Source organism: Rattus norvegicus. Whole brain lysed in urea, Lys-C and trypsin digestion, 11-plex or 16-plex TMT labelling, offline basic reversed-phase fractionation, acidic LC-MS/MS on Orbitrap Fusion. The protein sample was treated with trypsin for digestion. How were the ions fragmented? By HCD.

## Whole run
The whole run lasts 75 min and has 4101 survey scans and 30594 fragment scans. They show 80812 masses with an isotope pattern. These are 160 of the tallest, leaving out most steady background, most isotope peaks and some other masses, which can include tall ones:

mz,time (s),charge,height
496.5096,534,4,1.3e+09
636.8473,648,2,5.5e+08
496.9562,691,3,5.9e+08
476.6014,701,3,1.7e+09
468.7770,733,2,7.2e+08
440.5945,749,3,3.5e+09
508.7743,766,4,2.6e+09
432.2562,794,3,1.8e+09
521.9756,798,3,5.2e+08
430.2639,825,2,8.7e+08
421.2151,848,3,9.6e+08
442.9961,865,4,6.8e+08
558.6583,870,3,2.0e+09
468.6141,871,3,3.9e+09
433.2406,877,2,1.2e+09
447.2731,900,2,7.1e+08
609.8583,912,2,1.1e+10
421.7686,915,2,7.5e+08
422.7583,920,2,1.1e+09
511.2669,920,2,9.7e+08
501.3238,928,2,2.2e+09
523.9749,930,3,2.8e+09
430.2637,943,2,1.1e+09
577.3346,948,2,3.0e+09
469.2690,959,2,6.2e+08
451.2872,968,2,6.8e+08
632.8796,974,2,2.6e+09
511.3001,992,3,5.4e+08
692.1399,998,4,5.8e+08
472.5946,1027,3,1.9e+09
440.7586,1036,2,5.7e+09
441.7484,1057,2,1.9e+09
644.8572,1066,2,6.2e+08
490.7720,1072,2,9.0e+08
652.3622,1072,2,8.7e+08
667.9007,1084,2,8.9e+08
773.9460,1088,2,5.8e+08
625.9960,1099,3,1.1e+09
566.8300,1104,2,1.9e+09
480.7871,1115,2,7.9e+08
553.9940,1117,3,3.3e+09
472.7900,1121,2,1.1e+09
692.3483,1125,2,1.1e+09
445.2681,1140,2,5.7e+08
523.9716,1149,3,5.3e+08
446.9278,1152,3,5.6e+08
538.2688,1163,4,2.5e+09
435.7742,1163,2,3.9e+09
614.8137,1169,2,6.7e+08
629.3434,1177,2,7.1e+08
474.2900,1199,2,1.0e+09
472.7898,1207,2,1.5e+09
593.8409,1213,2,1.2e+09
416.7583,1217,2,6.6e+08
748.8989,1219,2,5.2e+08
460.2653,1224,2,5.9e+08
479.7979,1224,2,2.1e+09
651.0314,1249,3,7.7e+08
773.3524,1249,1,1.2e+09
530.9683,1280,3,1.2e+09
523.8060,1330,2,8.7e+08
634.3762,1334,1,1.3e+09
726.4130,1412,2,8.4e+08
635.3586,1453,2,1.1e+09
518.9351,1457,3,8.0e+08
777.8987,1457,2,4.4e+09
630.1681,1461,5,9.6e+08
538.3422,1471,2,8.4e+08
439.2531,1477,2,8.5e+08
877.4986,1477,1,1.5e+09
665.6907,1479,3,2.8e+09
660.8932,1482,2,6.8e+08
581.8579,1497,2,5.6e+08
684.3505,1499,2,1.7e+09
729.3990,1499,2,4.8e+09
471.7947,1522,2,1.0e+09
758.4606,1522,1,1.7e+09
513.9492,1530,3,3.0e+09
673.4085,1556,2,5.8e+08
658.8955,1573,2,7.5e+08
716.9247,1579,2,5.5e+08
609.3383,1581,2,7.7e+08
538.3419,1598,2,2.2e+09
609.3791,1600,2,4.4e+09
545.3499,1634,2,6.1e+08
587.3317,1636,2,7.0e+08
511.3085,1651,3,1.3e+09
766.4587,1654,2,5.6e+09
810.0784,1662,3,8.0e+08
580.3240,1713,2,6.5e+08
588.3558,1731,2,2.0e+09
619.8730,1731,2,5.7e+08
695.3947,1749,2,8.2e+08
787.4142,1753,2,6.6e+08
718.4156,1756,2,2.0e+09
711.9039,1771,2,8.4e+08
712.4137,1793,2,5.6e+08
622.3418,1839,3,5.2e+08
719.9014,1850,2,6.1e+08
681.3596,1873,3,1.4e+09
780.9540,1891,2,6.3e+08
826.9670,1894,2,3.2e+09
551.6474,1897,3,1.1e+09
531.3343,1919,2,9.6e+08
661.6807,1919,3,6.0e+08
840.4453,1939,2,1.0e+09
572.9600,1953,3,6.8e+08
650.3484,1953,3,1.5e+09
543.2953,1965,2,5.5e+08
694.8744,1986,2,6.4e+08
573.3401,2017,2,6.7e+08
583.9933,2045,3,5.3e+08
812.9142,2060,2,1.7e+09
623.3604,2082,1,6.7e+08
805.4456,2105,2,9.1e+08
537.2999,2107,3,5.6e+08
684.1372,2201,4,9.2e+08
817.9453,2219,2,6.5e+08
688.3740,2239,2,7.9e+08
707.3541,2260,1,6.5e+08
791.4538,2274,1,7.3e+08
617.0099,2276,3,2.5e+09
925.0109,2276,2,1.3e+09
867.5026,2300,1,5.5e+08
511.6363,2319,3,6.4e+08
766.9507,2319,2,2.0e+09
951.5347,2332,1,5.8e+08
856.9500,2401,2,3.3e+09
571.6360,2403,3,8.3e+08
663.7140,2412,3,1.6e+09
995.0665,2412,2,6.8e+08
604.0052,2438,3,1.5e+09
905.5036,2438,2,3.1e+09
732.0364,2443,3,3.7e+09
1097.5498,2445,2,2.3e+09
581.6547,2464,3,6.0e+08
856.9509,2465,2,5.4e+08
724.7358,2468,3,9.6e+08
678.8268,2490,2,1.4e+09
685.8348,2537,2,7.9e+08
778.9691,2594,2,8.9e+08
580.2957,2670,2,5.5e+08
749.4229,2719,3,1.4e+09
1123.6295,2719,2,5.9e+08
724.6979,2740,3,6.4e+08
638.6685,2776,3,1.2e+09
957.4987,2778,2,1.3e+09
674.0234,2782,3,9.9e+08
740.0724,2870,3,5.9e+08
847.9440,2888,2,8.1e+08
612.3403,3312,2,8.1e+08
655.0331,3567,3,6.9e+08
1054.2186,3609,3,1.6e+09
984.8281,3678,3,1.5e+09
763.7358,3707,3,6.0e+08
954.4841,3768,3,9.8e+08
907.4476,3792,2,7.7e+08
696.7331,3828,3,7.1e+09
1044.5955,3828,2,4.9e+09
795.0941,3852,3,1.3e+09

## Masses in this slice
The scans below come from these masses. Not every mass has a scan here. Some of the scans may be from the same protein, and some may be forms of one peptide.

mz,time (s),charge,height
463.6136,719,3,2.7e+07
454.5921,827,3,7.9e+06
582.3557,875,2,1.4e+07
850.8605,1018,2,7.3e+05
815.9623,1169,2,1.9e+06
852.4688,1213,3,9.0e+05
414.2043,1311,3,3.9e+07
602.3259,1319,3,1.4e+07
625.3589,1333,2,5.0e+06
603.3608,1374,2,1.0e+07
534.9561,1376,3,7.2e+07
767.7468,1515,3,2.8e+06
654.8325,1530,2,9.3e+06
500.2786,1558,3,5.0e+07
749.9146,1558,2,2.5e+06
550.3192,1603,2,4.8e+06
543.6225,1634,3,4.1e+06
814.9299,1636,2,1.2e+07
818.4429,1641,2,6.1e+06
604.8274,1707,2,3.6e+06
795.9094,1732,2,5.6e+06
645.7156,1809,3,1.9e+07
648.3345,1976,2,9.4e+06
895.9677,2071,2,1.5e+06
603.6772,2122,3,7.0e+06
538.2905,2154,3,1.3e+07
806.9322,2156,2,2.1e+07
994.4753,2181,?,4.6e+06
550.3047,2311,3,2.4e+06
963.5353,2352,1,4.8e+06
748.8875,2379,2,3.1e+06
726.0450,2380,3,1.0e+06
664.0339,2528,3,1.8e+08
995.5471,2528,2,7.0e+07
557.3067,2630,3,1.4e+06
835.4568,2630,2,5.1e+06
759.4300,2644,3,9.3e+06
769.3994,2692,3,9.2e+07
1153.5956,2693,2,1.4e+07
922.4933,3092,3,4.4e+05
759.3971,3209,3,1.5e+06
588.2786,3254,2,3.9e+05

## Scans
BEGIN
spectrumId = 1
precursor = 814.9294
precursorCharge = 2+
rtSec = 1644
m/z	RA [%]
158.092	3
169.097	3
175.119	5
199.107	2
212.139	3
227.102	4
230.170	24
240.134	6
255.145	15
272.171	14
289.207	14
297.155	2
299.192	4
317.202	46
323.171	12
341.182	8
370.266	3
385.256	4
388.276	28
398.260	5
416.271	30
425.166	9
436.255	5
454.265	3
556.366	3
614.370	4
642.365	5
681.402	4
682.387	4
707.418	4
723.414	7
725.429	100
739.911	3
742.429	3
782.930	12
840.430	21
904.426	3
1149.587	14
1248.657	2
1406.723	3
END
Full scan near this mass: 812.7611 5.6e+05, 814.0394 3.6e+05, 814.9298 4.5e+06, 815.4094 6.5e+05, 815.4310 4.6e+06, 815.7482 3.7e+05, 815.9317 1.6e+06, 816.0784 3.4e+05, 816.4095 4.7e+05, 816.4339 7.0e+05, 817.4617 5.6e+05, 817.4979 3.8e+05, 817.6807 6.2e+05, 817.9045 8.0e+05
Matches: {"(+229.16)-SVPEM(+15.99)DPAATIPR": "99%"}
Ion assignments: {"725.429": "y7", "317.202": "b1", "416.271": "b2", "388.276": "a2", "230.170": "intact tag", "840.430": "b6-CH4SO", "255.145": "y2-NH3", "272.171": "y2", "289.207": "a1", "1149.587": "y11-CH4SO", "782.930": "precursor-CH4SO^2+", "341.182": "internal-PAAT", "240.134": "internal-PAA", "642.365": "b4", "175.119": "y1", "398.260": "b2-H2O", "385.256": "y3", "707.418": "y7-H2O", "614.370": "a4", "227.102": "internal-PE", "904.426": "b6", "169.097": "internal-PA", "454.265": "internal-PAATI", "158.092": "y1-NH3", "199.107": "internal-PE-CO", "1248.657": "y12-CH4SO"}

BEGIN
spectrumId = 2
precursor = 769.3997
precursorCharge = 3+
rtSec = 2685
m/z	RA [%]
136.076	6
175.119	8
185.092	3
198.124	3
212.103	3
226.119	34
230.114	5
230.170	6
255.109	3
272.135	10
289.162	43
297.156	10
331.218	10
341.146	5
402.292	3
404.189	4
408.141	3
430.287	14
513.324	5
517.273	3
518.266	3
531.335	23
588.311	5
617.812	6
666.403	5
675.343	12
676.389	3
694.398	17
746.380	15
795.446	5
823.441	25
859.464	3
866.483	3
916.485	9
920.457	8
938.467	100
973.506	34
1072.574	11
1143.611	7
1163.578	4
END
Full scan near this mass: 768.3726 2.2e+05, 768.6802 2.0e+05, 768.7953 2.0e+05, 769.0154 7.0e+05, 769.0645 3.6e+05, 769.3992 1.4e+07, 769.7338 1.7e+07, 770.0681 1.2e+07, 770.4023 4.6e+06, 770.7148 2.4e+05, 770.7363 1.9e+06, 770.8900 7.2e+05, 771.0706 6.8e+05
Matches: {"(+229.16)-TVTYEDPQAVGGLASALDNR": "99%"}
Ion assignments: {"938.467": "b6", "289.162": "y2", "973.506": "y10", "226.119": "internal-PQ", "823.441": "b5", "531.335": "b3", "694.398": "b4", "746.380": "y7", "430.287": "b2", "675.343": "y6", "1072.574": "y11", "272.135": "y2-NH3", "297.156": "internal-PQA", "331.218": "b1", "916.485": "y9", "920.457": "b6-H2O", "175.119": "y1", "1143.611": "y12", "230.170": "intact tag", "136.076": "immonium Y", "513.324": "b3-H2O", "666.403": "a4", "588.311": "y5", "341.146": "internal-DPQ", "795.446": "a5", "230.114": "internal-ASA", "404.189": "y3", "1163.578": "b8", "859.464": "y8", "517.273": "y4", "198.124": "internal-PQ-CO", "676.389": "b4-H2O", "408.141": "internal-YED", "212.103": "internal-ASA-H2O", "402.292": "a2"}

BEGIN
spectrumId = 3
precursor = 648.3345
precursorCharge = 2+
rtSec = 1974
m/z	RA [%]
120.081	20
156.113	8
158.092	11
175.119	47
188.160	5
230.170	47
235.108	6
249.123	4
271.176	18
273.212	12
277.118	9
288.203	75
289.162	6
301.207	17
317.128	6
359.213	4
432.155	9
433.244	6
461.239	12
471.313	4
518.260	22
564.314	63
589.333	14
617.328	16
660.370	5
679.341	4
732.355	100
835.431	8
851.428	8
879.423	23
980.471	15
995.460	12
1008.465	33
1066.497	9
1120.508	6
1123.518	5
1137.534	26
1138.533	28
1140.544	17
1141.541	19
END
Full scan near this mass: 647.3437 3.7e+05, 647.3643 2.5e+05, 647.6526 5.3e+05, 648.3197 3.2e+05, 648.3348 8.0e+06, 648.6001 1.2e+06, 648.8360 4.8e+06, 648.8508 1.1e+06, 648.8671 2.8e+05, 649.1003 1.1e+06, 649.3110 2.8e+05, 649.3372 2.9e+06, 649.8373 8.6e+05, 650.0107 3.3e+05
Matches: {"(+229.16)-AC(+57.02)GVDFEIR": "99%"}
Ion assignments: {"732.355": "b5", "288.203": "y2", "564.314": "y4", "230.170": "intact tag", "175.119": "y1", "1008.465": "b7", "879.423": "b6", "518.260": "b3", "120.081": "immonium F", "271.176": "y2-NH3", "301.207": "b1", "617.328": "b4", "980.471": "a7", "589.333": "a4", "461.239": "b2", "273.212": "a1", "995.460": "y8", "158.092": "y1-NH3", "277.118": "internal-FE", "432.155": "internal-C(+57.02)GVD", "835.431": "y7", "851.428": "a6", "433.244": "a2", "317.128": "internal-C(+57.02)GV", "249.123": "internal-FE-CO", "679.341": "y5"}

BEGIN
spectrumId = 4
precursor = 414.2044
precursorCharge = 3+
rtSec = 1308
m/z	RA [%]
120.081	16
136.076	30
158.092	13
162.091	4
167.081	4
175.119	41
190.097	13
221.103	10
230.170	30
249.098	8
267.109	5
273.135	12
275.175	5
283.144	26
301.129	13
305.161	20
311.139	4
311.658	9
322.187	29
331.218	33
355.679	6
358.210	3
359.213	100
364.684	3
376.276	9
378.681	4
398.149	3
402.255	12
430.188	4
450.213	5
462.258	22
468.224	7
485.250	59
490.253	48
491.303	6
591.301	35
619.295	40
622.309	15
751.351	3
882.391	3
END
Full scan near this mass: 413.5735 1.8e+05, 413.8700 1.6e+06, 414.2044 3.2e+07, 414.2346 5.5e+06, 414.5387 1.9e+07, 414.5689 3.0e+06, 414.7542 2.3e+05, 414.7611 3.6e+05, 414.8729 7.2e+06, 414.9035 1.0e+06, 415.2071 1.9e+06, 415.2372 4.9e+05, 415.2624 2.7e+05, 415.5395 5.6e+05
Matches: {"(+229.16)-EMEHYFR": "99%"}
Ion assignments: {"359.213": "b1", "485.250": "y3", "490.253": "b2", "175.119": "y1", "619.295": "b3", "591.301": "a3", "331.218": "a1", "230.170": "intact tag", "136.076": "immonium Y", "322.187": "y2", "283.144": "internal-YF-CO", "462.258": "a2", "305.161": "y2-NH3", "120.081": "immonium F", "622.309": "y4", "301.129": "internal-HY", "158.092": "y1-NH3", "273.135": "internal-HY-CO", "311.658": "y4^2+", "249.098": "internal-EH-H2O", "468.224": "y3-NH3", "267.109": "internal-EH", "378.681": "b4^2+", "311.139": "internal-YF", "751.351": "y5", "398.149": "internal-MEH", "882.391": "y6"}

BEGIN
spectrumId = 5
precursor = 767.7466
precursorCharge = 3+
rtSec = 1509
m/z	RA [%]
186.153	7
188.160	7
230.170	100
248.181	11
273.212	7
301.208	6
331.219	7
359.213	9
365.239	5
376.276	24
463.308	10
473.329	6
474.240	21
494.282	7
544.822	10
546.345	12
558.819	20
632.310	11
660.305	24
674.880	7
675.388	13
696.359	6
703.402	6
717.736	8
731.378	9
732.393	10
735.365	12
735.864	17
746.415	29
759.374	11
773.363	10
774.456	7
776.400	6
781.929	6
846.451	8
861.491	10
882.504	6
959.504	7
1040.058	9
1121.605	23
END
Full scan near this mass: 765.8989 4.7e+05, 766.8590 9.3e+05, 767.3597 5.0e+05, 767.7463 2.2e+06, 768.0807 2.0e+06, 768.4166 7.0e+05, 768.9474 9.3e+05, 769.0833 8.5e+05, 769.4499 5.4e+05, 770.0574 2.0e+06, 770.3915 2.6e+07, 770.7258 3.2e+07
Matches: {"(+229.16)-EDGEVK(+229.16)PYSVEM(+15.99)SK(+229.16)": "99%"}
Ion assignments: {"230.170": "intact tag", "746.415": "precursor-CH4SO^3+", "660.305": "b4", "376.276": "y1", "1121.605": "y8-CH4SO", "474.240": "b2", "558.819": "b6^2+", "675.388": "y4-CH4SO", "546.345": "y3-CH4SO", "632.310": "a4", "759.374": "b5", "463.308": "y2", "732.393": "b9^2+", "861.491": "y6-CH4SO", "731.378": "a5", "359.213": "b1", "846.451": "b11^2+", "774.456": "y5-CH4SO", "331.219": "a1", "781.929": "b10^2+"}

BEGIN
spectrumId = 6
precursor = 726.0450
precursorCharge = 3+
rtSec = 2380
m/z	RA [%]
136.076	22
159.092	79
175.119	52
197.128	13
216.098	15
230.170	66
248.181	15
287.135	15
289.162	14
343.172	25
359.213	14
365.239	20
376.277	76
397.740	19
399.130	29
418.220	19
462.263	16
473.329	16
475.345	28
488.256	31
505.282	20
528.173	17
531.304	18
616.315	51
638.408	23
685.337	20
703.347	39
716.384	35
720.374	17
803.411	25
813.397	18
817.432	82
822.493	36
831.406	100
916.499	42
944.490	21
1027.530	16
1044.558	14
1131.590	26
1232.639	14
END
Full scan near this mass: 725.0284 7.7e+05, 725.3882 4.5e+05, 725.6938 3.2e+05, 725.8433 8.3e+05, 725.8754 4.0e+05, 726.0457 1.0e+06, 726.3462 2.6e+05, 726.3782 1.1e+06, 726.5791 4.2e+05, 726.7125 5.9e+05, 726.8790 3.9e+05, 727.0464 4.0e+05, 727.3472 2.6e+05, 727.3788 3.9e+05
Matches: {"(+229.16)-EEQSQITSQVTGQIGWR": "99%"}
Ion assignments: {"831.406": "b5", "817.432": "y7", "159.092": "immonium W", "230.170": "intact tag", "175.119": "y1", "616.315": "b3", "916.499": "y8", "703.347": "b4", "716.384": "y6", "488.256": "b2", "1131.590": "y10", "803.411": "a5", "944.490": "b6", "685.337": "b4-H2O", "418.220": "y3", "813.397": "b5-H2O", "531.304": "y4", "720.374": "precursor-NH3^3+", "1027.530": "b7-H2O", "216.098": "internal-QS", "287.135": "internal-TGQ", "1232.639": "y11", "359.213": "b1", "1044.558": "y9"}

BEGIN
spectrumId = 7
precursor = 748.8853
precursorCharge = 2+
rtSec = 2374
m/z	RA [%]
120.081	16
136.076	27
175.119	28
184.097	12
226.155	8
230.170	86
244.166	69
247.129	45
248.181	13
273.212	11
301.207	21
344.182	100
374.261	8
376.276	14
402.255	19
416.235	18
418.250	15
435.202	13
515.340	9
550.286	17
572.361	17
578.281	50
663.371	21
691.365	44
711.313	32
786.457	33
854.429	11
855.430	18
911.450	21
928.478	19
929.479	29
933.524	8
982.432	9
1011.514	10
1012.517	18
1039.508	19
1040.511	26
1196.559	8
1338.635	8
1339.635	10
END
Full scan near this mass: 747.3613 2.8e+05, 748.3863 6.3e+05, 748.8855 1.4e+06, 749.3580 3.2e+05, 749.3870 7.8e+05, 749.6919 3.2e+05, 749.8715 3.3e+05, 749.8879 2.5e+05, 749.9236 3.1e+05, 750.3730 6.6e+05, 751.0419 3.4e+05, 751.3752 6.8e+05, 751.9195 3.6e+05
Matches: {"(+229.16)-ATIGVDFEMER": "99%"}
Ion assignments: {"230.170": "intact tag", "786.457": "b6", "711.313": "y5", "175.119": "y1", "301.207": "b1", "402.255": "b2", "572.361": "b4", "120.081": "immonium F", "435.202": "y3", "273.212": "a1", "515.340": "b3", "982.432": "y8", "933.524": "b7", "374.261": "a2", "1196.559": "y10"}

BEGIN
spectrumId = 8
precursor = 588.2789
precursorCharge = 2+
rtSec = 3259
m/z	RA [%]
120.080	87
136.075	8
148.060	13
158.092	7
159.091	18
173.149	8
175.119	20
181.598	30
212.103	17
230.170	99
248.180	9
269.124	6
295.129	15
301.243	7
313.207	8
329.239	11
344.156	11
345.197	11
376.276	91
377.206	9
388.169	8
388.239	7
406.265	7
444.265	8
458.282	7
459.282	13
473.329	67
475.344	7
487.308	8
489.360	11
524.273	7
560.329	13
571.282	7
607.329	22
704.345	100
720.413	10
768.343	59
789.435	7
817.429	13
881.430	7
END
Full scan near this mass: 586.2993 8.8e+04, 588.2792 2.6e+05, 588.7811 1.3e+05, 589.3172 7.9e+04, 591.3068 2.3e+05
Matches: {"(+229.16)-M(+15.99)FEDLFE": "98%"}
Ion assignments: {"704.345": "b4-CH4SO", "230.170": "intact tag", "120.080": "immonium F", "768.343": "b4", "295.129": "y2", "148.060": "y1", "817.429": "b5-CH4SO", "377.206": "b1", "881.430": "b5", "524.273": "b2"}

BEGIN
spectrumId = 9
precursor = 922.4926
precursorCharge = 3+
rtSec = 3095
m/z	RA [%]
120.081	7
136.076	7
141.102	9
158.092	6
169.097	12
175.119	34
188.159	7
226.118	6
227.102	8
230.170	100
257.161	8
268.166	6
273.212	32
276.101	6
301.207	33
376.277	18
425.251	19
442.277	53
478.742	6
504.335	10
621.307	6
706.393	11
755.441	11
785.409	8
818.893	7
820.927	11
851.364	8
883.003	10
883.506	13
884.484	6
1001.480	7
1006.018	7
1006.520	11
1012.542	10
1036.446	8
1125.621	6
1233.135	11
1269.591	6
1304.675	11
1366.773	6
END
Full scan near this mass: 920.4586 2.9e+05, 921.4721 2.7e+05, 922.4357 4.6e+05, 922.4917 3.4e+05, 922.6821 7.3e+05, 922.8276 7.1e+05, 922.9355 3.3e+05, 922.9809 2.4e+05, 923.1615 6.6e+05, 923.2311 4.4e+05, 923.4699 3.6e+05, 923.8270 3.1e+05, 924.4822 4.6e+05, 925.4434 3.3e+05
Matches: {"(+229.16)-APQGSSEDRELGLALQEALEPAVR": "90%"}
Ion assignments: {"230.170": "intact tag", "442.277": "y4", "175.119": "y1", "301.207": "b1", "273.212": "a1", "425.251": "y4-NH3", "883.506": "y16^2+ iso1", "169.097": "internal-PA", "1006.520": "b17^2+ iso1", "820.927": "b14^2+", "755.441": "y7", "1233.135": "y23^2+", "1012.542": "y9", "883.003": "y16^2+", "141.102": "internal-PA-CO", "257.161": "y2-NH3", "227.102": "internal-EP", "785.409": "b13^2+", "1001.480": "b8", "1006.018": "b17^2+", "1366.773": "y13", "268.166": "internal-PAV", "884.484": "y8", "1125.621": "y10", "1269.591": "b10-NH3", "226.118": "internal-PQ", "158.092": "y1-NH3"}

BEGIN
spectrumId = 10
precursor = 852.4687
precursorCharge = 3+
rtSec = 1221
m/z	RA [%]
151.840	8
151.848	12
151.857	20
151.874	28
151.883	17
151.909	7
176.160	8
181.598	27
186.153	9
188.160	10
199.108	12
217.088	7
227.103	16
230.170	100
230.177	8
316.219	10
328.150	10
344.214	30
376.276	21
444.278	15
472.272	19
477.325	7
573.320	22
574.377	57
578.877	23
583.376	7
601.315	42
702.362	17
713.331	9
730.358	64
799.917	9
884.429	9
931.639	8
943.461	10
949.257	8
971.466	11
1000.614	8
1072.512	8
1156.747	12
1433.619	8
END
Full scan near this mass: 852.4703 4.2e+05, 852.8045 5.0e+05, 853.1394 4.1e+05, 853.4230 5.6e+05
Matches: {"(+229.16)-NQEEPGSTPETPQK(+229.16)PTK(+229.16)": "99%"}
Ion assignments: {"230.170": "intact tag", "730.358": "b4", "574.377": "y3", "601.315": "b3", "344.214": "b1", "578.877": "y6^2+", "573.320": "a3", "376.276": "y1", "472.272": "b2", "702.362": "a4", "227.103": "internal-EP", "444.278": "a2", "1156.747": "y6", "199.108": "internal-TP", "971.466": "b7", "328.150": "internal-TPE", "316.219": "a1", "884.429": "b6", "713.331": "b4-NH3", "1072.512": "b8", "931.639": "y4", "477.325": "y2", "583.376": "internal-PQK(+229.16)"}

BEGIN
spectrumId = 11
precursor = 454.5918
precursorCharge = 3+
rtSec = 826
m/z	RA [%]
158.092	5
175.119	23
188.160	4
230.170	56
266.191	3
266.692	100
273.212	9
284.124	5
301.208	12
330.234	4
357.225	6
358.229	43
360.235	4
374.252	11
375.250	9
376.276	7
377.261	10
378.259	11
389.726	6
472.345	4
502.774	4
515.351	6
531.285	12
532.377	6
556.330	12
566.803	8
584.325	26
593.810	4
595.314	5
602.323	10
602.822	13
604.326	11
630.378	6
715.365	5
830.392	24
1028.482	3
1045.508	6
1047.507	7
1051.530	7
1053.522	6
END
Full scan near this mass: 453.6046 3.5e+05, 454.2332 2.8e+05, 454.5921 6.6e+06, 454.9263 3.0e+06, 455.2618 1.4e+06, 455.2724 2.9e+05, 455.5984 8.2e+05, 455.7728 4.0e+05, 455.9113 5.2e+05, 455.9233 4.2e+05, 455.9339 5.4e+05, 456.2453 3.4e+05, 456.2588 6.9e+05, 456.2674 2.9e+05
Matches: {"(+229.16)-AGPEMDK(+229.16)R": "99%"}
Ion assignments: {"266.692": "y2^2+", "230.170": "intact tag", "358.229": "b2", "584.325": "b4", "830.392": "b6", "175.119": "y1", "556.330": "a4", "531.285": "y7^2+", "301.208": "b1", "273.212": "a1", "389.726": "y4^2+", "515.351": "y2-NH3", "630.378": "y3-NH3", "532.377": "y2", "158.092": "y1-NH3", "284.124": "internal-GPE", "715.365": "b5", "502.774": "y6^2+", "330.234": "a2"}

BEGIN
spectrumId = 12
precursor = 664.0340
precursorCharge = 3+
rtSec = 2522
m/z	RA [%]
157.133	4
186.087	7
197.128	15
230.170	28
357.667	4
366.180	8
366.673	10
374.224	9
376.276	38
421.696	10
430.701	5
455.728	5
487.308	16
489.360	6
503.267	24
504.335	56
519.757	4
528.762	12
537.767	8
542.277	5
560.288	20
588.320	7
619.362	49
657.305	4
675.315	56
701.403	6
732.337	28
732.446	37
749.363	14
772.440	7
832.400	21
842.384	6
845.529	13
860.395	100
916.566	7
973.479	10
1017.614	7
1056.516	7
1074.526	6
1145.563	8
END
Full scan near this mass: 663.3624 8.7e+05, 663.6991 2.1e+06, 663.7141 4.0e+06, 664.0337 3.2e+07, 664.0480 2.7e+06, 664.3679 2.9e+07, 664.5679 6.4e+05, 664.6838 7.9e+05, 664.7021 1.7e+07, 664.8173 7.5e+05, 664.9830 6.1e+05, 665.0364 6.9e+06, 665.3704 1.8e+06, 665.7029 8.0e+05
Matches: {"(+229.16)-GSEGDGQITAILDQK(+229.16)": "99%"}
Ion assignments: {"860.395": "b7", "504.335": "y2", "675.315": "b5", "619.362": "y3", "376.276": "y1", "732.446": "y4", "732.337": "b6", "230.170": "intact tag", "503.267": "b3", "832.400": "a7", "560.288": "b4", "487.308": "y2-NH3", "845.529": "y5", "973.479": "b8", "374.224": "b2", "1145.563": "b10", "916.566": "y6", "1056.516": "b9-H2O", "1017.614": "y7", "186.087": "internal-GQ", "1074.526": "b9", "842.384": "b7-H2O", "542.277": "b4-H2O", "657.305": "b5-H2O"}

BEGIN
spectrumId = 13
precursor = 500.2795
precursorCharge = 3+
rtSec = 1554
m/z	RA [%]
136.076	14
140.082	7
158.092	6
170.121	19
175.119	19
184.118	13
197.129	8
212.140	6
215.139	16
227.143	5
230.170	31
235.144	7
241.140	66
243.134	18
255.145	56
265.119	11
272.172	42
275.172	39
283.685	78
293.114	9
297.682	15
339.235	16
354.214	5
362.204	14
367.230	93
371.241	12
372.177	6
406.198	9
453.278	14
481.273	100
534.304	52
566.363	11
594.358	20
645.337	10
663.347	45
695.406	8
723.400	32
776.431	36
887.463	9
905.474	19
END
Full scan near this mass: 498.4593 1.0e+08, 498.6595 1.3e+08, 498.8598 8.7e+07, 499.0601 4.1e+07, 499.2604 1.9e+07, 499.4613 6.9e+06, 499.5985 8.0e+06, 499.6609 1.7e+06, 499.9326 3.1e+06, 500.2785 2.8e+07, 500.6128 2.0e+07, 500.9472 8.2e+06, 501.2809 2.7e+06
Matches: {"(+229.16)-HNIEIEYVPR": "99%"}
Ion assignments: {"481.273": "b2", "367.230": "b1", "241.140": "b2^2+", "255.145": "y2-NH3", "534.304": "y4", "663.347": "y5", "272.172": "y2", "776.431": "y6", "723.400": "b4", "230.170": "intact tag", "594.358": "b3", "175.119": "y1", "905.474": "y7", "243.134": "internal-IE", "215.139": "internal-IE-CO", "339.235": "a1", "297.682": "b3^2+", "136.076": "immonium Y", "453.278": "a2", "362.204": "b4^2+", "184.118": "b1^2+", "371.241": "y3", "566.363": "a3", "265.119": "internal-EY-CO", "645.337": "y5-H2O", "887.463": "y7-H2O", "293.114": "internal-EY", "406.198": "internal-IEY", "695.406": "a4", "197.129": "internal-VP", "372.177": "internal-EIE", "158.092": "y1-NH3", "354.214": "y3-NH3"}

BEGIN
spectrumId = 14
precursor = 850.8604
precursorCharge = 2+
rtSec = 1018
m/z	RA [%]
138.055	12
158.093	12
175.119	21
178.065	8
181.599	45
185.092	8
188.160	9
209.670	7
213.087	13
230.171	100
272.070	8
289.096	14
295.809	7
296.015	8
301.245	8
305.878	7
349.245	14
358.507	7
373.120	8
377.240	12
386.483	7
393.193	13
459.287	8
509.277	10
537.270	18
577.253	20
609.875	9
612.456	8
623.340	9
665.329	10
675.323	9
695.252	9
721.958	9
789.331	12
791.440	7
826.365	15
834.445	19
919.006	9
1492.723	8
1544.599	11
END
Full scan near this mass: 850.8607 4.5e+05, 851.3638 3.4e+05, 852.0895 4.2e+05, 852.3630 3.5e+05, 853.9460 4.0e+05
Matches: {"(+229.16)-FC(+57.02)QC(+57.02)SPDC(+57.02)QNR": "99%"}
Ion assignments: {"230.171": "intact tag", "175.119": "y1", "577.253": "y4", "537.270": "b2", "349.245": "a1", "789.331": "y6", "158.093": "y1-NH3", "377.240": "b1", "509.277": "a2", "665.329": "b3", "373.120": "internal-PDC(+57.02)"}

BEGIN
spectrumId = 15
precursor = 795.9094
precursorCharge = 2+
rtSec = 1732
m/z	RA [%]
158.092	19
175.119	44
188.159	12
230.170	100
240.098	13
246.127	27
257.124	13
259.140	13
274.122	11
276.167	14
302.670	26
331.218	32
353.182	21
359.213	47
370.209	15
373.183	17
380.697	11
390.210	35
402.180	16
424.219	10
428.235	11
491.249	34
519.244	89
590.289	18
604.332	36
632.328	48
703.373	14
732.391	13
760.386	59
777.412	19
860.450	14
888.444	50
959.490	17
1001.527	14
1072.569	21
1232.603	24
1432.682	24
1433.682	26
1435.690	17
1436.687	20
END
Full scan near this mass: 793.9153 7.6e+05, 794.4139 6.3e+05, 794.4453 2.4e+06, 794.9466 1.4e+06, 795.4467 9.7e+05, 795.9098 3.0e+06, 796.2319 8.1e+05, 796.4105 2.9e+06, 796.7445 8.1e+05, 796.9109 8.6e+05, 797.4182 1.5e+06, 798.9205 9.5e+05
Matches: {"(+229.16)-EC(+57.02)IQQLAENTR": "99%"}
Ion assignments: {"230.170": "intact tag", "519.244": "b2", "760.386": "b4", "888.444": "b5", "632.328": "b3", "359.213": "b1", "175.119": "y1", "604.332": "a3", "390.210": "y3", "491.249": "a2", "331.218": "a1", "246.127": "internal-C(+57.02)I-CO", "1232.603": "y10", "1072.569": "b7", "158.092": "y1-NH3", "590.289": "y5", "959.490": "y8", "373.183": "y3-NH3", "402.180": "internal-C(+57.02)IQ", "370.209": "internal-IQQ", "1001.527": "b6", "860.450": "a5", "276.167": "y2", "703.373": "y6", "732.391": "a4", "259.140": "y2-NH3", "257.124": "internal-QQ", "274.122": "internal-C(+57.02)I"}

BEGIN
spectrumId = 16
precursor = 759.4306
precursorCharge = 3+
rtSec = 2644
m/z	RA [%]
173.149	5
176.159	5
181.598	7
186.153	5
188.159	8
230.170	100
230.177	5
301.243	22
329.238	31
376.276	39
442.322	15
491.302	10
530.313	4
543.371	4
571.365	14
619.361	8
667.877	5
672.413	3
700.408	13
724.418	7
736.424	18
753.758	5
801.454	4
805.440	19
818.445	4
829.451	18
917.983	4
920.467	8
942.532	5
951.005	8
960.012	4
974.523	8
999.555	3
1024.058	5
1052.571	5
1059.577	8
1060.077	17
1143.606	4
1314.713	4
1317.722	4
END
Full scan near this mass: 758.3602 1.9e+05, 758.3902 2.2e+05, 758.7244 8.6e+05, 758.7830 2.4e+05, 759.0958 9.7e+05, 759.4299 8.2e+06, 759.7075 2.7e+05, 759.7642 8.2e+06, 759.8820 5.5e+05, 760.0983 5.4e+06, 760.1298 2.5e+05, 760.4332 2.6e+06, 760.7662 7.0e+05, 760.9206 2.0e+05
Matches: {"(+229.16)-VLEEELGK(+229.16)DWQDK(+229.16)": "99%"}
Ion assignments: {"230.170": "intact tag", "376.276": "y1", "329.238": "b1", "301.243": "a1", "805.440": "y4", "736.424": "b9^2+", "829.451": "b5", "442.322": "b2", "571.365": "b3", "700.408": "b4", "491.302": "y2", "619.361": "y3", "920.467": "y5", "951.005": "b12^2+", "974.523": "y12^2+", "724.418": "y8^2+", "667.877": "y7^2+", "942.532": "b6", "753.758": "precursor-NH3^3+", "1317.722": "y7-NH3", "530.313": "internal-GK(+229.16)D", "917.983": "y11^2+", "543.371": "a3", "801.454": "a5", "999.555": "b7", "672.413": "a4"}

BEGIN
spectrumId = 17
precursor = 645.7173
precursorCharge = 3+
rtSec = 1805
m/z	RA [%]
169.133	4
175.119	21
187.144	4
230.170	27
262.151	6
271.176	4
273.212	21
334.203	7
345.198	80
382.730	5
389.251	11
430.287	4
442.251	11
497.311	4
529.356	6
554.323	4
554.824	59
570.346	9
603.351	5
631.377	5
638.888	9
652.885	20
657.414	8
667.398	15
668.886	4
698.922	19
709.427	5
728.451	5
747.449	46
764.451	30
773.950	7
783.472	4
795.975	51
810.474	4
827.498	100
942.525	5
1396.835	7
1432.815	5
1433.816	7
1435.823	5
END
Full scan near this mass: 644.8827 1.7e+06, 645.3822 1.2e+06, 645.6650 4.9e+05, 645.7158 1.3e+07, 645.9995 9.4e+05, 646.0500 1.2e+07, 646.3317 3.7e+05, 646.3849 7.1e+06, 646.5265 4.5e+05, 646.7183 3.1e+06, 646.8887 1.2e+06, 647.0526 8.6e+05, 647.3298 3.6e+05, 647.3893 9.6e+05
Matches: {"(+229.16)-DPPPK(+229.16)DPVIETIR": "99%"}
Ion assignments: {"827.498": "y7", "345.198": "b1", "554.824": "b6^2+", "795.975": "y12^2+", "747.449": "y11^2+", "764.451": "internal-PPPK(+229.16)D", "230.170": "intact tag", "175.119": "y1", "652.885": "b8^2+", "698.922": "y10^2+", "667.398": "internal-PPK(+229.16)D", "389.251": "y3", "442.251": "b2", "570.346": "internal-PK(+229.16)D", "773.950": "b10^2+", "1396.835": "y10", "942.525": "y8", "709.427": "b9^2+", "603.351": "b7^2+", "631.377": "y5", "497.311": "b5^2+", "271.176": "y2-NH3", "810.474": "y7-NH3"}

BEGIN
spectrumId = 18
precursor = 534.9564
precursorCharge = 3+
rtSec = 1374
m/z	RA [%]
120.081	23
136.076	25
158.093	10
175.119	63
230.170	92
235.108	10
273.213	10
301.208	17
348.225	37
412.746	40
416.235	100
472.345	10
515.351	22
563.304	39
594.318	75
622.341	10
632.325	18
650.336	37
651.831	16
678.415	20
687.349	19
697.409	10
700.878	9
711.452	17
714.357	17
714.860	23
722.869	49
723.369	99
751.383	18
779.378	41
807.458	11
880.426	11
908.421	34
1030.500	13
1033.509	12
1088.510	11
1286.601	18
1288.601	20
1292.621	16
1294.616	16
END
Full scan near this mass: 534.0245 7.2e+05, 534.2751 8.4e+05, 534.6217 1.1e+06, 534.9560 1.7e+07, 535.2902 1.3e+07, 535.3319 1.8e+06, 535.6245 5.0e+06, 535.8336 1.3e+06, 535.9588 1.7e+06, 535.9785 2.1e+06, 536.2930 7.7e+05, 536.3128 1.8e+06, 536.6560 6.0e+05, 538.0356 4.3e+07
Matches: {"(+229.16)-ADFSEEYK(+229.16)R": "99%"}
Ion assignments: {"416.235": "b2", "230.170": "intact tag", "594.318": "y7^2+", "175.119": "y1", "779.378": "b5", "412.746": "y4^2+", "563.304": "b3", "348.225": "y3^2+", "650.336": "b4", "908.421": "b6", "136.076": "immonium Y", "120.081": "immonium F", "515.351": "y2-NH3", "678.415": "y3-NH3", "632.325": "b4-H2O", "751.383": "a5", "301.208": "b1", "651.831": "y8^2+", "880.426": "a6", "807.458": "y4-NH3", "158.093": "y1-NH3", "273.213": "a1", "622.341": "a4", "235.108": "internal-FS"}

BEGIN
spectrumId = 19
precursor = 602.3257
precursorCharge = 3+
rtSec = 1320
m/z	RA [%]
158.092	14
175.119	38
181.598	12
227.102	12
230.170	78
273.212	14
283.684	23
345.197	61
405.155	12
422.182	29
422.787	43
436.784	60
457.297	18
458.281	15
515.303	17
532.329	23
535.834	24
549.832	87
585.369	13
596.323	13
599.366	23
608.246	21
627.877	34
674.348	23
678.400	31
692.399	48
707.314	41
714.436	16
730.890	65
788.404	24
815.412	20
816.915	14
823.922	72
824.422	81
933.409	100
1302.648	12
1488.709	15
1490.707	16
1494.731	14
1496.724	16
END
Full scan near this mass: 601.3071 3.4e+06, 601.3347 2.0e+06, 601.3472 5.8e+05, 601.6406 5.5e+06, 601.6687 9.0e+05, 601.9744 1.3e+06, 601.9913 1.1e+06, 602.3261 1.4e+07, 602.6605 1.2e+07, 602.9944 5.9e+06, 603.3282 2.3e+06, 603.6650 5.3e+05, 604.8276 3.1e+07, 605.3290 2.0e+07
Matches: {"(+229.16)-DLGK(+229.16)PEVGEC(+57.02)SR": "99%"}
Ion assignments: {"933.409": "y8", "549.832": "b6^2+", "230.170": "intact tag", "730.890": "y11^2+", "345.197": "b1", "436.784": "b4^2+", "692.399": "b9^2+", "707.314": "y6", "175.119": "y1", "627.877": "b8^2+", "422.182": "y3", "674.348": "y10^2+", "599.366": "b7^2+", "608.246": "y5", "515.303": "b3", "458.281": "b2", "158.092": "y1-NH3", "596.323": "precursor-H2O^3+", "227.102": "internal-PE", "405.155": "y3-NH3"}

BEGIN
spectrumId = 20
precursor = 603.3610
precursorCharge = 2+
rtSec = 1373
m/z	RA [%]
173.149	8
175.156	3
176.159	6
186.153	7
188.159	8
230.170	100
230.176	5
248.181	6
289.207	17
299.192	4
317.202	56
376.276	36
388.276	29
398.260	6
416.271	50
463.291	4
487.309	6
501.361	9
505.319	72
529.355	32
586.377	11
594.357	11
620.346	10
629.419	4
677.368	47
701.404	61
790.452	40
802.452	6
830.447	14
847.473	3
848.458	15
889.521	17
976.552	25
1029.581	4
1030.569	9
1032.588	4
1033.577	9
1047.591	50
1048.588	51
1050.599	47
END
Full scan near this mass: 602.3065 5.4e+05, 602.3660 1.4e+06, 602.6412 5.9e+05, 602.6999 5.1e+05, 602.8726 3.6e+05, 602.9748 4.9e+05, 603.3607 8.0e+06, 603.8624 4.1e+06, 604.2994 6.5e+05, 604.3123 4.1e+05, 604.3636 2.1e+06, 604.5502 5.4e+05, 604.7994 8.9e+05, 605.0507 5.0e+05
Matches: {"(+229.16)-SVLGDEK(+229.16)": "99%"}
Ion assignments: {"230.170": "intact tag", "505.319": "y2", "701.404": "b5", "317.202": "b1", "416.271": "b2", "677.368": "y4", "790.452": "y5", "376.276": "y1", "529.355": "b3", "388.276": "a2", "889.521": "y6", "289.207": "a1", "830.447": "b6", "586.377": "b4", "594.357": "precursor-H2O^2+", "620.346": "y3", "501.361": "a3", "487.309": "y2-H2O", "398.260": "b2-H2O", "802.452": "a6"}

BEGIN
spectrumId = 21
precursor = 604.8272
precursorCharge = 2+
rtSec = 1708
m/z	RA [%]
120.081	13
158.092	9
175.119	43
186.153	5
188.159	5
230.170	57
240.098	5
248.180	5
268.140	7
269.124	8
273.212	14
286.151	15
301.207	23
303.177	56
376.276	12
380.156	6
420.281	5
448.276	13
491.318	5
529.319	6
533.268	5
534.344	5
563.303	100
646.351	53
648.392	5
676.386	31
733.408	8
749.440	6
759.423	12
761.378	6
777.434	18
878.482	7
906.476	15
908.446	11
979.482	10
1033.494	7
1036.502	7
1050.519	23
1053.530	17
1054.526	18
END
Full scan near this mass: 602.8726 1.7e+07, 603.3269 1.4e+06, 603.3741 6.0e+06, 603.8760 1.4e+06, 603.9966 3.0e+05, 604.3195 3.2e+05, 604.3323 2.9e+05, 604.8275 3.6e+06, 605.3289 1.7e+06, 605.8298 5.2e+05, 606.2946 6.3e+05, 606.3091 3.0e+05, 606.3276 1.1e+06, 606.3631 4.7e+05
Matches: {"(+229.16)-AFDLTEQR": "99%"}
Ion assignments: {"563.303": "b3", "230.170": "intact tag", "303.177": "y2", "646.351": "y5", "175.119": "y1", "676.386": "b4", "301.207": "b1", "777.434": "b5", "286.151": "y2-NH3", "906.476": "b6", "273.212": "a1", "448.276": "b2", "120.081": "immonium F", "759.423": "b5-H2O", "908.446": "y7", "158.092": "y1-NH3", "878.482": "a6", "761.378": "y6", "749.440": "a5", "648.392": "a4", "420.281": "a2", "533.268": "y4"}

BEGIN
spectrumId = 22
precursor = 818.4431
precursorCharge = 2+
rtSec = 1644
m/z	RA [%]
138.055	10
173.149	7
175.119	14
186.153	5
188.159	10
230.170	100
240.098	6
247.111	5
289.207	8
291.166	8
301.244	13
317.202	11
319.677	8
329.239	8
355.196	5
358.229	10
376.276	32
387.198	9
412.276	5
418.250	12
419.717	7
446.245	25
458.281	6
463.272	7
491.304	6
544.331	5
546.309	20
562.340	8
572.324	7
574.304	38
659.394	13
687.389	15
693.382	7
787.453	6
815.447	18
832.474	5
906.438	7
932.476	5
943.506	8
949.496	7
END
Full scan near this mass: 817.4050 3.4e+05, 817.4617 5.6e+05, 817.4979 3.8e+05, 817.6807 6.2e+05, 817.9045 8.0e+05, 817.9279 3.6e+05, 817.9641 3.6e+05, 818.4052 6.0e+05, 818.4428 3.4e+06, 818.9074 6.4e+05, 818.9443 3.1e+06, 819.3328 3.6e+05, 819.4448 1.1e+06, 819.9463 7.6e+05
Matches: {"(+229.16)-SEQIQQMADK(+229.16)": "99%"}
Ion assignments: {"230.170": "intact tag", "574.304": "b3", "376.276": "y1", "446.245": "b2", "546.309": "a3", "815.447": "b5", "687.389": "b4", "659.394": "a4", "418.250": "a2", "317.202": "b1", "289.207": "a1", "943.506": "b6", "562.340": "y3", "693.382": "y4", "949.496": "y6", "787.453": "a5", "491.304": "y2", "544.331": "y3-H2O", "932.476": "y6-NH3"}

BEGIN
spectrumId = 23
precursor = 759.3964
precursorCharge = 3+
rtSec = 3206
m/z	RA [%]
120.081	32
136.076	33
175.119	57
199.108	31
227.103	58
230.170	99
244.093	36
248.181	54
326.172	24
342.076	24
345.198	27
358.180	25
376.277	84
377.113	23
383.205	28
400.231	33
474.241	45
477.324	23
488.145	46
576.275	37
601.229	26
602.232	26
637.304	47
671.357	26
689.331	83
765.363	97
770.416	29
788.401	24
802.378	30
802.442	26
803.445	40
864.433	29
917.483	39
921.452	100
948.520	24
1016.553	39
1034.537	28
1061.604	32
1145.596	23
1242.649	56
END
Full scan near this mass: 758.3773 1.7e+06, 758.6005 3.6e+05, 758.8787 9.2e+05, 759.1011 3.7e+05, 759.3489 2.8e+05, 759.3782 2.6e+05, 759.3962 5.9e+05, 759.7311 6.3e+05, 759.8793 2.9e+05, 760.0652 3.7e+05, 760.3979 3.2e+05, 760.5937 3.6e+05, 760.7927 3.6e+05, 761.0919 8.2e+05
Matches: {"(+229.16)-DEYQVGLPEVFEIQPQR": "99%"}
Ion assignments: {"921.452": "b6", "230.170": "intact tag", "765.363": "b4", "227.103": "internal-PE", "175.119": "y1", "1242.649": "y10", "637.304": "b3", "474.241": "b2", "1016.553": "y8", "917.483": "y7", "136.076": "immonium Y", "400.231": "y3", "120.081": "immonium F", "199.108": "internal-PE-CO", "864.433": "b5", "770.416": "y6", "1034.537": "b7", "383.205": "y3-NH3", "345.198": "b1", "326.172": "internal-PEV", "1145.596": "y9"}

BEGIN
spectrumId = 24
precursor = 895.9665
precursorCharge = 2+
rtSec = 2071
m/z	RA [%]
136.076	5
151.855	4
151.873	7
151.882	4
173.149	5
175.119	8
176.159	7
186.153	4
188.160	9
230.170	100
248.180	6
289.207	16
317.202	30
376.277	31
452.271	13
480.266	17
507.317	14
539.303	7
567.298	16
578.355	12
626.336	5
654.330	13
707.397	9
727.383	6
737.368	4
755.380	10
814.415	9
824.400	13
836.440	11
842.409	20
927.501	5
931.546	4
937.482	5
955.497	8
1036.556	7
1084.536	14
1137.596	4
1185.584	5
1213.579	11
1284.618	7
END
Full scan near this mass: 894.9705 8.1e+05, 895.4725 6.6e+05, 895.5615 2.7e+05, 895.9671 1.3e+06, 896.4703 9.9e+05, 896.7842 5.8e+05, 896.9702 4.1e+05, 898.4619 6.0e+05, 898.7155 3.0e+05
Matches: {"(+229.16)-SYSSTSIEEAMK(+229.16)": "99%"}
Ion assignments: {"230.170": "intact tag", "376.277": "y1", "317.202": "b1", "842.409": "b6", "480.266": "b2", "289.207": "a1", "567.298": "b3", "507.317": "y2", "1084.536": "b8", "452.271": "a2", "654.330": "b4", "824.400": "b6-H2O", "578.355": "y3", "1213.579": "b9", "836.440": "y5", "755.380": "b5", "814.415": "a6", "707.397": "y4", "955.497": "b7", "1036.556": "y7", "539.303": "a3", "1284.618": "b10", "727.383": "a5", "136.076": "immonium Y", "1185.584": "a9", "626.336": "a4", "937.482": "b7-H2O", "927.501": "a7", "737.368": "b5-H2O", "1137.596": "y8"}

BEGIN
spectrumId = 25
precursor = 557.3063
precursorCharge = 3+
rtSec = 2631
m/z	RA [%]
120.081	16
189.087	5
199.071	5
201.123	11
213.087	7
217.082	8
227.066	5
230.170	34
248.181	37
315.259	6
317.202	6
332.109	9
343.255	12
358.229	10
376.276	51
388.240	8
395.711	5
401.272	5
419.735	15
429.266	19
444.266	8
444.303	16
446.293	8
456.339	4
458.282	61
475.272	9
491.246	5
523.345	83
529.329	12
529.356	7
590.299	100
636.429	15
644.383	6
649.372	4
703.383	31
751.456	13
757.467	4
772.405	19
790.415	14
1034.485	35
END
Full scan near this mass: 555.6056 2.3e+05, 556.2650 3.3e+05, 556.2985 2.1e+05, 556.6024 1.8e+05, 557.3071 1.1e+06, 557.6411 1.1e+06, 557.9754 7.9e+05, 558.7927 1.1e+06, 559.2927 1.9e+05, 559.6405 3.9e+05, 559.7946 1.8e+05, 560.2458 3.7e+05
Matches: {"(+229.16)-SASDLSEDLFK(+229.16)": "99%"}
Ion assignments: {"590.299": "b4", "523.345": "y2", "376.276": "y1", "1034.485": "b8", "230.170": "intact tag", "703.383": "b5", "772.405": "b6-H2O", "120.081": "immonium F", "636.429": "y3", "790.415": "b6", "751.456": "y4", "201.123": "internal-LS", "475.272": "b3", "332.109": "internal-SED", "388.240": "b2", "217.082": "internal-SE", "317.202": "b1", "199.071": "internal-SE-H2O", "189.087": "internal-SE-CO"}

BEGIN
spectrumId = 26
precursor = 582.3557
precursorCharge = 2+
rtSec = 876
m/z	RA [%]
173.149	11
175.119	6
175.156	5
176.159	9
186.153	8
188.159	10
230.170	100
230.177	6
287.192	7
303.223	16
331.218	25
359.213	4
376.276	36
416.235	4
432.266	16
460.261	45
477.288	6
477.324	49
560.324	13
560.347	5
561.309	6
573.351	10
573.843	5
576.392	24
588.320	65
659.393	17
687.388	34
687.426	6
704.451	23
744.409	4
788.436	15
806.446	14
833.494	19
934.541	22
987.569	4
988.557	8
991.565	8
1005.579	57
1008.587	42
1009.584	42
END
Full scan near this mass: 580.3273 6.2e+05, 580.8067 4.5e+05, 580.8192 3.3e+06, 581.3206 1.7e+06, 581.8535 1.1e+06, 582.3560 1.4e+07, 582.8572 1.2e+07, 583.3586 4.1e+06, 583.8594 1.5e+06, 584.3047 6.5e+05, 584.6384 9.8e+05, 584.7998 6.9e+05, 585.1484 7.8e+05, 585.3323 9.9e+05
Matches: {"(+229.16)-TEGGITK(+229.16)": "80%"}
Ion assignments: {"230.170": "intact tag", "477.324": "y2", "460.261": "b2", "376.276": "y1", "687.388": "b5", "331.218": "b1", "704.451": "y5", "833.494": "y6", "659.393": "a5", "303.223": "a1", "432.266": "a2", "788.436": "b6", "573.351": "precursor-H2O^2+", "687.426": "y5-NH3", "573.843": "precursor-NH3^2+"}

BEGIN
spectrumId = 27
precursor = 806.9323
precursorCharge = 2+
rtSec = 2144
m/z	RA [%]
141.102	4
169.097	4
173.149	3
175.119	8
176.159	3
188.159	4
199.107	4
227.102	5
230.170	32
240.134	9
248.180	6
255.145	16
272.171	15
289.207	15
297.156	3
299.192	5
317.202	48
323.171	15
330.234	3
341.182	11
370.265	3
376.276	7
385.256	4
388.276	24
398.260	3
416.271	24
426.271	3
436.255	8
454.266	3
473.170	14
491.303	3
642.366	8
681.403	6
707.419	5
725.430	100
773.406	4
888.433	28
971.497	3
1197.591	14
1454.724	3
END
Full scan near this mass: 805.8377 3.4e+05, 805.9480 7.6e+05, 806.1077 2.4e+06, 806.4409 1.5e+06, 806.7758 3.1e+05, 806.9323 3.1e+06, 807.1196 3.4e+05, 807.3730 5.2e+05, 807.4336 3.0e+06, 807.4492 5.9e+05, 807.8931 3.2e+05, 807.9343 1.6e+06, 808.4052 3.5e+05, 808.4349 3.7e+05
Compared with scan 1, the neutral mass is about 15.99 Da lighter. Shared peaks include scan 1's b1, b2, b4, y1, y2, y3 and y7. Shifted by that mass: that scan's b6 to 888.433.
Matches: {"(+229.16)-SVPEMDPAATIPR": "99%"}
Ion assignments: {"725.430": "y7", "317.202": "b1", "230.170": "intact tag", "888.433": "b6", "388.276": "a2", "416.271": "b2", "255.145": "y2-NH3", "289.207": "a1", "272.171": "y2", "1197.591": "y11", "473.170": "internal-PEMD", "341.182": "internal-PAAT", "240.134": "internal-PAA", "175.119": "y1", "642.366": "b4", "227.102": "internal-PE", "707.419": "y7-H2O", "169.097": "internal-PA", "773.406": "b5", "141.102": "internal-PA-CO", "199.107": "internal-PE-CO", "385.256": "y3", "398.260": "b2-H2O", "971.497": "y9", "454.266": "internal-PAATI"}

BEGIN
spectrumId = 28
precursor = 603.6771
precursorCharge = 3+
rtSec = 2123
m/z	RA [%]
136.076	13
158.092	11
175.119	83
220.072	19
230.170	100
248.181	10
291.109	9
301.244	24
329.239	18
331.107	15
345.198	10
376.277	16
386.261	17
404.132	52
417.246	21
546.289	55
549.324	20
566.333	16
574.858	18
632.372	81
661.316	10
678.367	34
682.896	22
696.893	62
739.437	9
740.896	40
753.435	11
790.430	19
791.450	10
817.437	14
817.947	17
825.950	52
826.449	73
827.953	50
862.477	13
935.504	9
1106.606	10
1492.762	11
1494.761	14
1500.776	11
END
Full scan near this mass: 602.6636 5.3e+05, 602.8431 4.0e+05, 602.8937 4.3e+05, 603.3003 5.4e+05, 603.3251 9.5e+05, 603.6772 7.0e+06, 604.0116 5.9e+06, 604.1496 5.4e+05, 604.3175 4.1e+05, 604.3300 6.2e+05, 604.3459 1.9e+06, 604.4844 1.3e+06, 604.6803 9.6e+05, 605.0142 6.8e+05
Matches: {"(+229.16)-VGYELK(+229.16)DEIER": "99%"}
Ion assignments: {"230.170": "intact tag", "175.119": "y1", "632.372": "b7^2+", "696.893": "b8^2+", "546.289": "y4", "740.896": "y10^2+", "678.367": "b4", "301.244": "a1", "417.246": "y3", "549.324": "b3", "329.239": "b1", "574.858": "b6^2+", "386.261": "b2", "566.333": "y7^2+", "136.076": "immonium Y", "158.092": "y1-NH3", "753.435": "b9^2+", "661.316": "y5", "791.450": "b5"}

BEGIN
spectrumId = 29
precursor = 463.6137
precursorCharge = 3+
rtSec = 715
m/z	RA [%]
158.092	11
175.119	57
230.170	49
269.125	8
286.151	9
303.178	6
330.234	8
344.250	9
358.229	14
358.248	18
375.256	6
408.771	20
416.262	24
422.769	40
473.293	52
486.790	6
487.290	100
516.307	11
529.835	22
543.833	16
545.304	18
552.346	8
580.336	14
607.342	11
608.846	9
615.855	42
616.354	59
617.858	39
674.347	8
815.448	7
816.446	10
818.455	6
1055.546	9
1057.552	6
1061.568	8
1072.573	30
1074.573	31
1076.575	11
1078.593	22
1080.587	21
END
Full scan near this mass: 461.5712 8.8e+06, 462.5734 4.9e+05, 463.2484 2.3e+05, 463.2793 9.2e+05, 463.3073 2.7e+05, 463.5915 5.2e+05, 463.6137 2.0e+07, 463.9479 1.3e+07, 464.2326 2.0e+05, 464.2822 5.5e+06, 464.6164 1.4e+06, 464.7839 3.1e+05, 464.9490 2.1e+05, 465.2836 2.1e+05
Matches: {"(+229.16)-K(+229.16)QEELQR": "50%", "(+229.16)-QK(+229.16)EELQR": "35%"}
More than one sequence is compatible with the scan.
Ion assignments (first sequence): {"487.290": "b4^2+", "175.119": "y1", "230.170": "intact tag", "422.769": "b3^2+", "416.262": "y3", "545.304": "y4", "358.248": "b2^2+", "543.833": "b5^2+", "158.092": "y1-NH3", "286.151": "y2-NH3", "674.347": "y5", "303.178": "y2"}

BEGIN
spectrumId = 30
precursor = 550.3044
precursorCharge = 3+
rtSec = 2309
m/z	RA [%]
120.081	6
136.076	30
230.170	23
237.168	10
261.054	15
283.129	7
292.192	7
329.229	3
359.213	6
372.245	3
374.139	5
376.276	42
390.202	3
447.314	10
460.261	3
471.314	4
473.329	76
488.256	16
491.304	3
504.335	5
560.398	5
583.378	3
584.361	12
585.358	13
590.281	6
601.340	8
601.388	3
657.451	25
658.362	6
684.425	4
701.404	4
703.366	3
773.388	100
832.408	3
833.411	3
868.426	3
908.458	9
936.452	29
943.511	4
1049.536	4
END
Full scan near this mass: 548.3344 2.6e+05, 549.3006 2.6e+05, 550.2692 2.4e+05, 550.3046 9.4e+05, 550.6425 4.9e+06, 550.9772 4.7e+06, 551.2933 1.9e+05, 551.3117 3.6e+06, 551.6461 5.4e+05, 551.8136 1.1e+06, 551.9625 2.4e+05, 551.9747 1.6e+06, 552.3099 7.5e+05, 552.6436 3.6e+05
Matches: {"(+229.16)-C(+57.02)AELEEALQK(+229.16)": "90%"}
Ion assignments: {"376.276": "y1", "230.170": "intact tag", "590.281": "b3", "504.335": "y2", "390.202": "b1", "703.366": "b4", "832.408": "b5"}
Apparently also in the isolation window: (+229.16)-EELGDYLQPK(+229.16) (3+), giving y2 473.329, b2 488.256, b3 601.340, y3 601.388, b4 658.362, b5 773.388, b6 936.452, b7 1049.536

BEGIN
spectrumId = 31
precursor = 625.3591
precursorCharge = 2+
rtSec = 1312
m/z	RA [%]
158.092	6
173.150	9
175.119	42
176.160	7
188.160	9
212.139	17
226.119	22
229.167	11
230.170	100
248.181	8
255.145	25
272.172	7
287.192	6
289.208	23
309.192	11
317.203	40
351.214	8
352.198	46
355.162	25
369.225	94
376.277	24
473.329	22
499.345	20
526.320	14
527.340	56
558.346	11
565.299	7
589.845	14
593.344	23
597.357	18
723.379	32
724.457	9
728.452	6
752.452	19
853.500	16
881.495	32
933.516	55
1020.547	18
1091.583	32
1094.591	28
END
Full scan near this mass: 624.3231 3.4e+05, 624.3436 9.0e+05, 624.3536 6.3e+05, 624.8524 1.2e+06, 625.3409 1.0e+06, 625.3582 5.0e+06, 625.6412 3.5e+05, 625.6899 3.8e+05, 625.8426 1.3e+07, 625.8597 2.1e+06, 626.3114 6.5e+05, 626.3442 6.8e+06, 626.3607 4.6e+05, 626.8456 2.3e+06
Matches: {"(+229.16)-SPLPQEPPR": "99%"}
Ion assignments: {"230.170": "intact tag", "369.225": "y3", "527.340": "b3", "933.516": "y8", "352.198": "y3-NH3", "175.119": "y1", "317.203": "b1", "881.495": "b6", "723.379": "y6", "255.145": "y2-NH3", "355.162": "internal-PQE", "289.208": "a1", "226.119": "internal-PQ", "499.345": "a3", "752.452": "b5", "853.500": "a6", "724.457": "a5", "351.214": "y3-H2O", "272.172": "y2", "565.299": "internal-PLPQE", "158.092": "y1-NH3"}

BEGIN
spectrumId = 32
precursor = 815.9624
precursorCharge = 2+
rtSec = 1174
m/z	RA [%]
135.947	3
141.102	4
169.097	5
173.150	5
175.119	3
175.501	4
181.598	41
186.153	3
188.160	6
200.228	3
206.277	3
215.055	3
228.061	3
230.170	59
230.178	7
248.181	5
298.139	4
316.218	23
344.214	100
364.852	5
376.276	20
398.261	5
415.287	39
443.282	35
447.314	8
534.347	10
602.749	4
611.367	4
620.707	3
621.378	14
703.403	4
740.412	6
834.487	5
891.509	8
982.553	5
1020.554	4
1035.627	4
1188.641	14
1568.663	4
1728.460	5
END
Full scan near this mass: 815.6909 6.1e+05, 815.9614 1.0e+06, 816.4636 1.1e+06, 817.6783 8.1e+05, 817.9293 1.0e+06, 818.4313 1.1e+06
Matches: {"(+229.16)-NVPAEGGGVSSAK(+229.16)": "99%"}
Ion assignments: {"344.214": "b1", "230.170": "intact tag", "415.287": "a2", "443.282": "b2", "316.218": "a1", "376.276": "y1", "621.378": "y4", "1188.641": "y11", "534.347": "y3", "891.509": "y8", "447.314": "y2", "740.412": "b5", "834.487": "y7", "169.097": "internal-PA", "141.102": "internal-PA-CO", "1020.554": "y9", "611.367": "b4", "298.139": "internal-PAE"}

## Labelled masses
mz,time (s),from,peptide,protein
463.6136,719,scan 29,(+229.16)-K(+229.16)QEELQR (uncertain),-
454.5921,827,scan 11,(+229.16)-AGPEMDK(+229.16)R,Cnot1
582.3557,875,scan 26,(+229.16)-TEGGITK(+229.16) (uncertain),"Trim9, if the peptide is right"
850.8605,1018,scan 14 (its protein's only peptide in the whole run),(+229.16)-FC(+57.02)QC(+57.02)SPDC(+57.02)QNR,Ezh1 (rests on one peptide)
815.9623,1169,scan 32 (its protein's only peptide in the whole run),(+229.16)-NVPAEGGGVSSAK(+229.16),Adra1a (rests on one peptide)
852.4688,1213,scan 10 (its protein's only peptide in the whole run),(+229.16)-NQEEPGSTPETPQK(+229.16)PTK(+229.16),Arhgap31 (rests on one peptide)
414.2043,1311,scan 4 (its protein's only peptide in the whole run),(+229.16)-EMEHYFR,Pgm3 (rests on one peptide)
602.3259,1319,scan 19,(+229.16)-DLGK(+229.16)PEVGEC(+57.02)SR,Cit
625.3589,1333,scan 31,(+229.16)-SPLPQEPPR,A1i3
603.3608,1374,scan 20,(+229.16)-SVLGDEK(+229.16),Cit
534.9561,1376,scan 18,(+229.16)-ADFSEEYK(+229.16)R,Cnp
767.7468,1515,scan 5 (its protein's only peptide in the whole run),(+229.16)-EDGEVK(+229.16)PYSVEM(+15.99)SK(+229.16),Commd8 (rests on one peptide)
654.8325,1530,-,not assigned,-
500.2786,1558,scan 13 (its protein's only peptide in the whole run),(+229.16)-HNIEIEYVPR,Lingo1 (rests on one peptide)
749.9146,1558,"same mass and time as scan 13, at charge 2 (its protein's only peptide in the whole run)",(+229.16)-HNIEIEYVPR,Lingo1 (rests on one peptide)
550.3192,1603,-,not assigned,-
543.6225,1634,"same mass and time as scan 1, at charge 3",(+229.16)-SVPEM(+15.99)DPAATIPR,Tom1l2
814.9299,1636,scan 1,(+229.16)-SVPEM(+15.99)DPAATIPR,Tom1l2
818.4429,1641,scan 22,(+229.16)-SEQIQQMADK(+229.16),Cit
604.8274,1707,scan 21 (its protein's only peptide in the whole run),(+229.16)-AFDLTEQR,Tlk2 (rests on one peptide)
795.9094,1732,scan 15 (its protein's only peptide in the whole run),(+229.16)-EC(+57.02)IQQLAENTR,Sptlc2 (rests on one peptide)
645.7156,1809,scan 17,(+229.16)-DPPPK(+229.16)DPVIETIR,A1i3 (or a close relative)
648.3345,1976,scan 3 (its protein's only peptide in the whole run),(+229.16)-AC(+57.02)GVDFEIR,Arrb2 (rests on one peptide)
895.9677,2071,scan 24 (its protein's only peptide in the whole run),(+229.16)-SYSSTSIEEAMK(+229.16),Reps2 (rests on one peptide)
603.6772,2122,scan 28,(+229.16)-VGYELK(+229.16)DEIER,Prpf31
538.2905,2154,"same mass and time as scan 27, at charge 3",(+229.16)-SVPEMDPAATIPR,Tom1l2
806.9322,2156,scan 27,(+229.16)-SVPEMDPAATIPR,Tom1l2
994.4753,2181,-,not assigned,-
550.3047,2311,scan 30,(+229.16)-C(+57.02)AELEEALQK(+229.16),Cit
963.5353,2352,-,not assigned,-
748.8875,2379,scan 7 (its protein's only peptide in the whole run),(+229.16)-ATIGVDFEMER,Rab34 (rests on one peptide)
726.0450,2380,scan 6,(+229.16)-EEQSQITSQVTGQIGWR,Ap2m1
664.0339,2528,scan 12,(+229.16)-GSEGDGQITAILDQK(+229.16),Rufy3
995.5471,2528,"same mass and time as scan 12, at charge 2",(+229.16)-GSEGDGQITAILDQK(+229.16),Rufy3
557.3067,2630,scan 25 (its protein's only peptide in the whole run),(+229.16)-SASDLSEDLFK(+229.16),Rtf1 (rests on one peptide)
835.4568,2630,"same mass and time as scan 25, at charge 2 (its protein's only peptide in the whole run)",(+229.16)-SASDLSEDLFK(+229.16),Rtf1 (rests on one peptide)
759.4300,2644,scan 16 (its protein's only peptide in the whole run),(+229.16)-VLEEELGK(+229.16)DWQDK(+229.16),Coq8b (rests on one peptide)
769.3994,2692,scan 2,(+229.16)-TVTYEDPQAVGGLASALDNR,Tom1l2
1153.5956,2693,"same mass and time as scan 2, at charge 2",(+229.16)-TVTYEDPQAVGGLASALDNR,Tom1l2
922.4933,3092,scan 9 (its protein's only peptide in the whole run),(+229.16)-APQGSSEDRELGLALQEALEPAVR,Exosc6 (rests on one peptide)
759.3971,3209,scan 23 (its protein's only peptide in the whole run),(+229.16)-DEYQVGLPEVFEIQPQR,Macf1 (rests on one peptide)
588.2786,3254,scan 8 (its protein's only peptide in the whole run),(+229.16)-M(+15.99)FEDLFE,Gtf2e1 (rests on one peptide)

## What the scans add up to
- Scans 1, 2 and 27: 2 peptides of Target of myb1 like 2 membrane trafficking protein (Tom1l2, A0A8I5ZP70). These scans cover residues 168-180 and 401-420 of its 528 residues.
- Scans 17 and 31: 2 peptides of Alpha-1-inhibitor 3 (A1i3, P14046). These scans cover residues 713-721 and 723-735 of its 1477 residues. 1 of the peptides could also come from a close relative.
- Scans 19, 20, 22 and 30: 4 peptides of Citron rho-interacting kinase (Cit, E9PSL7). These scans cover residues 614-625, 724-733, 1089-1095 and 1298-1307 of its 2055 residues.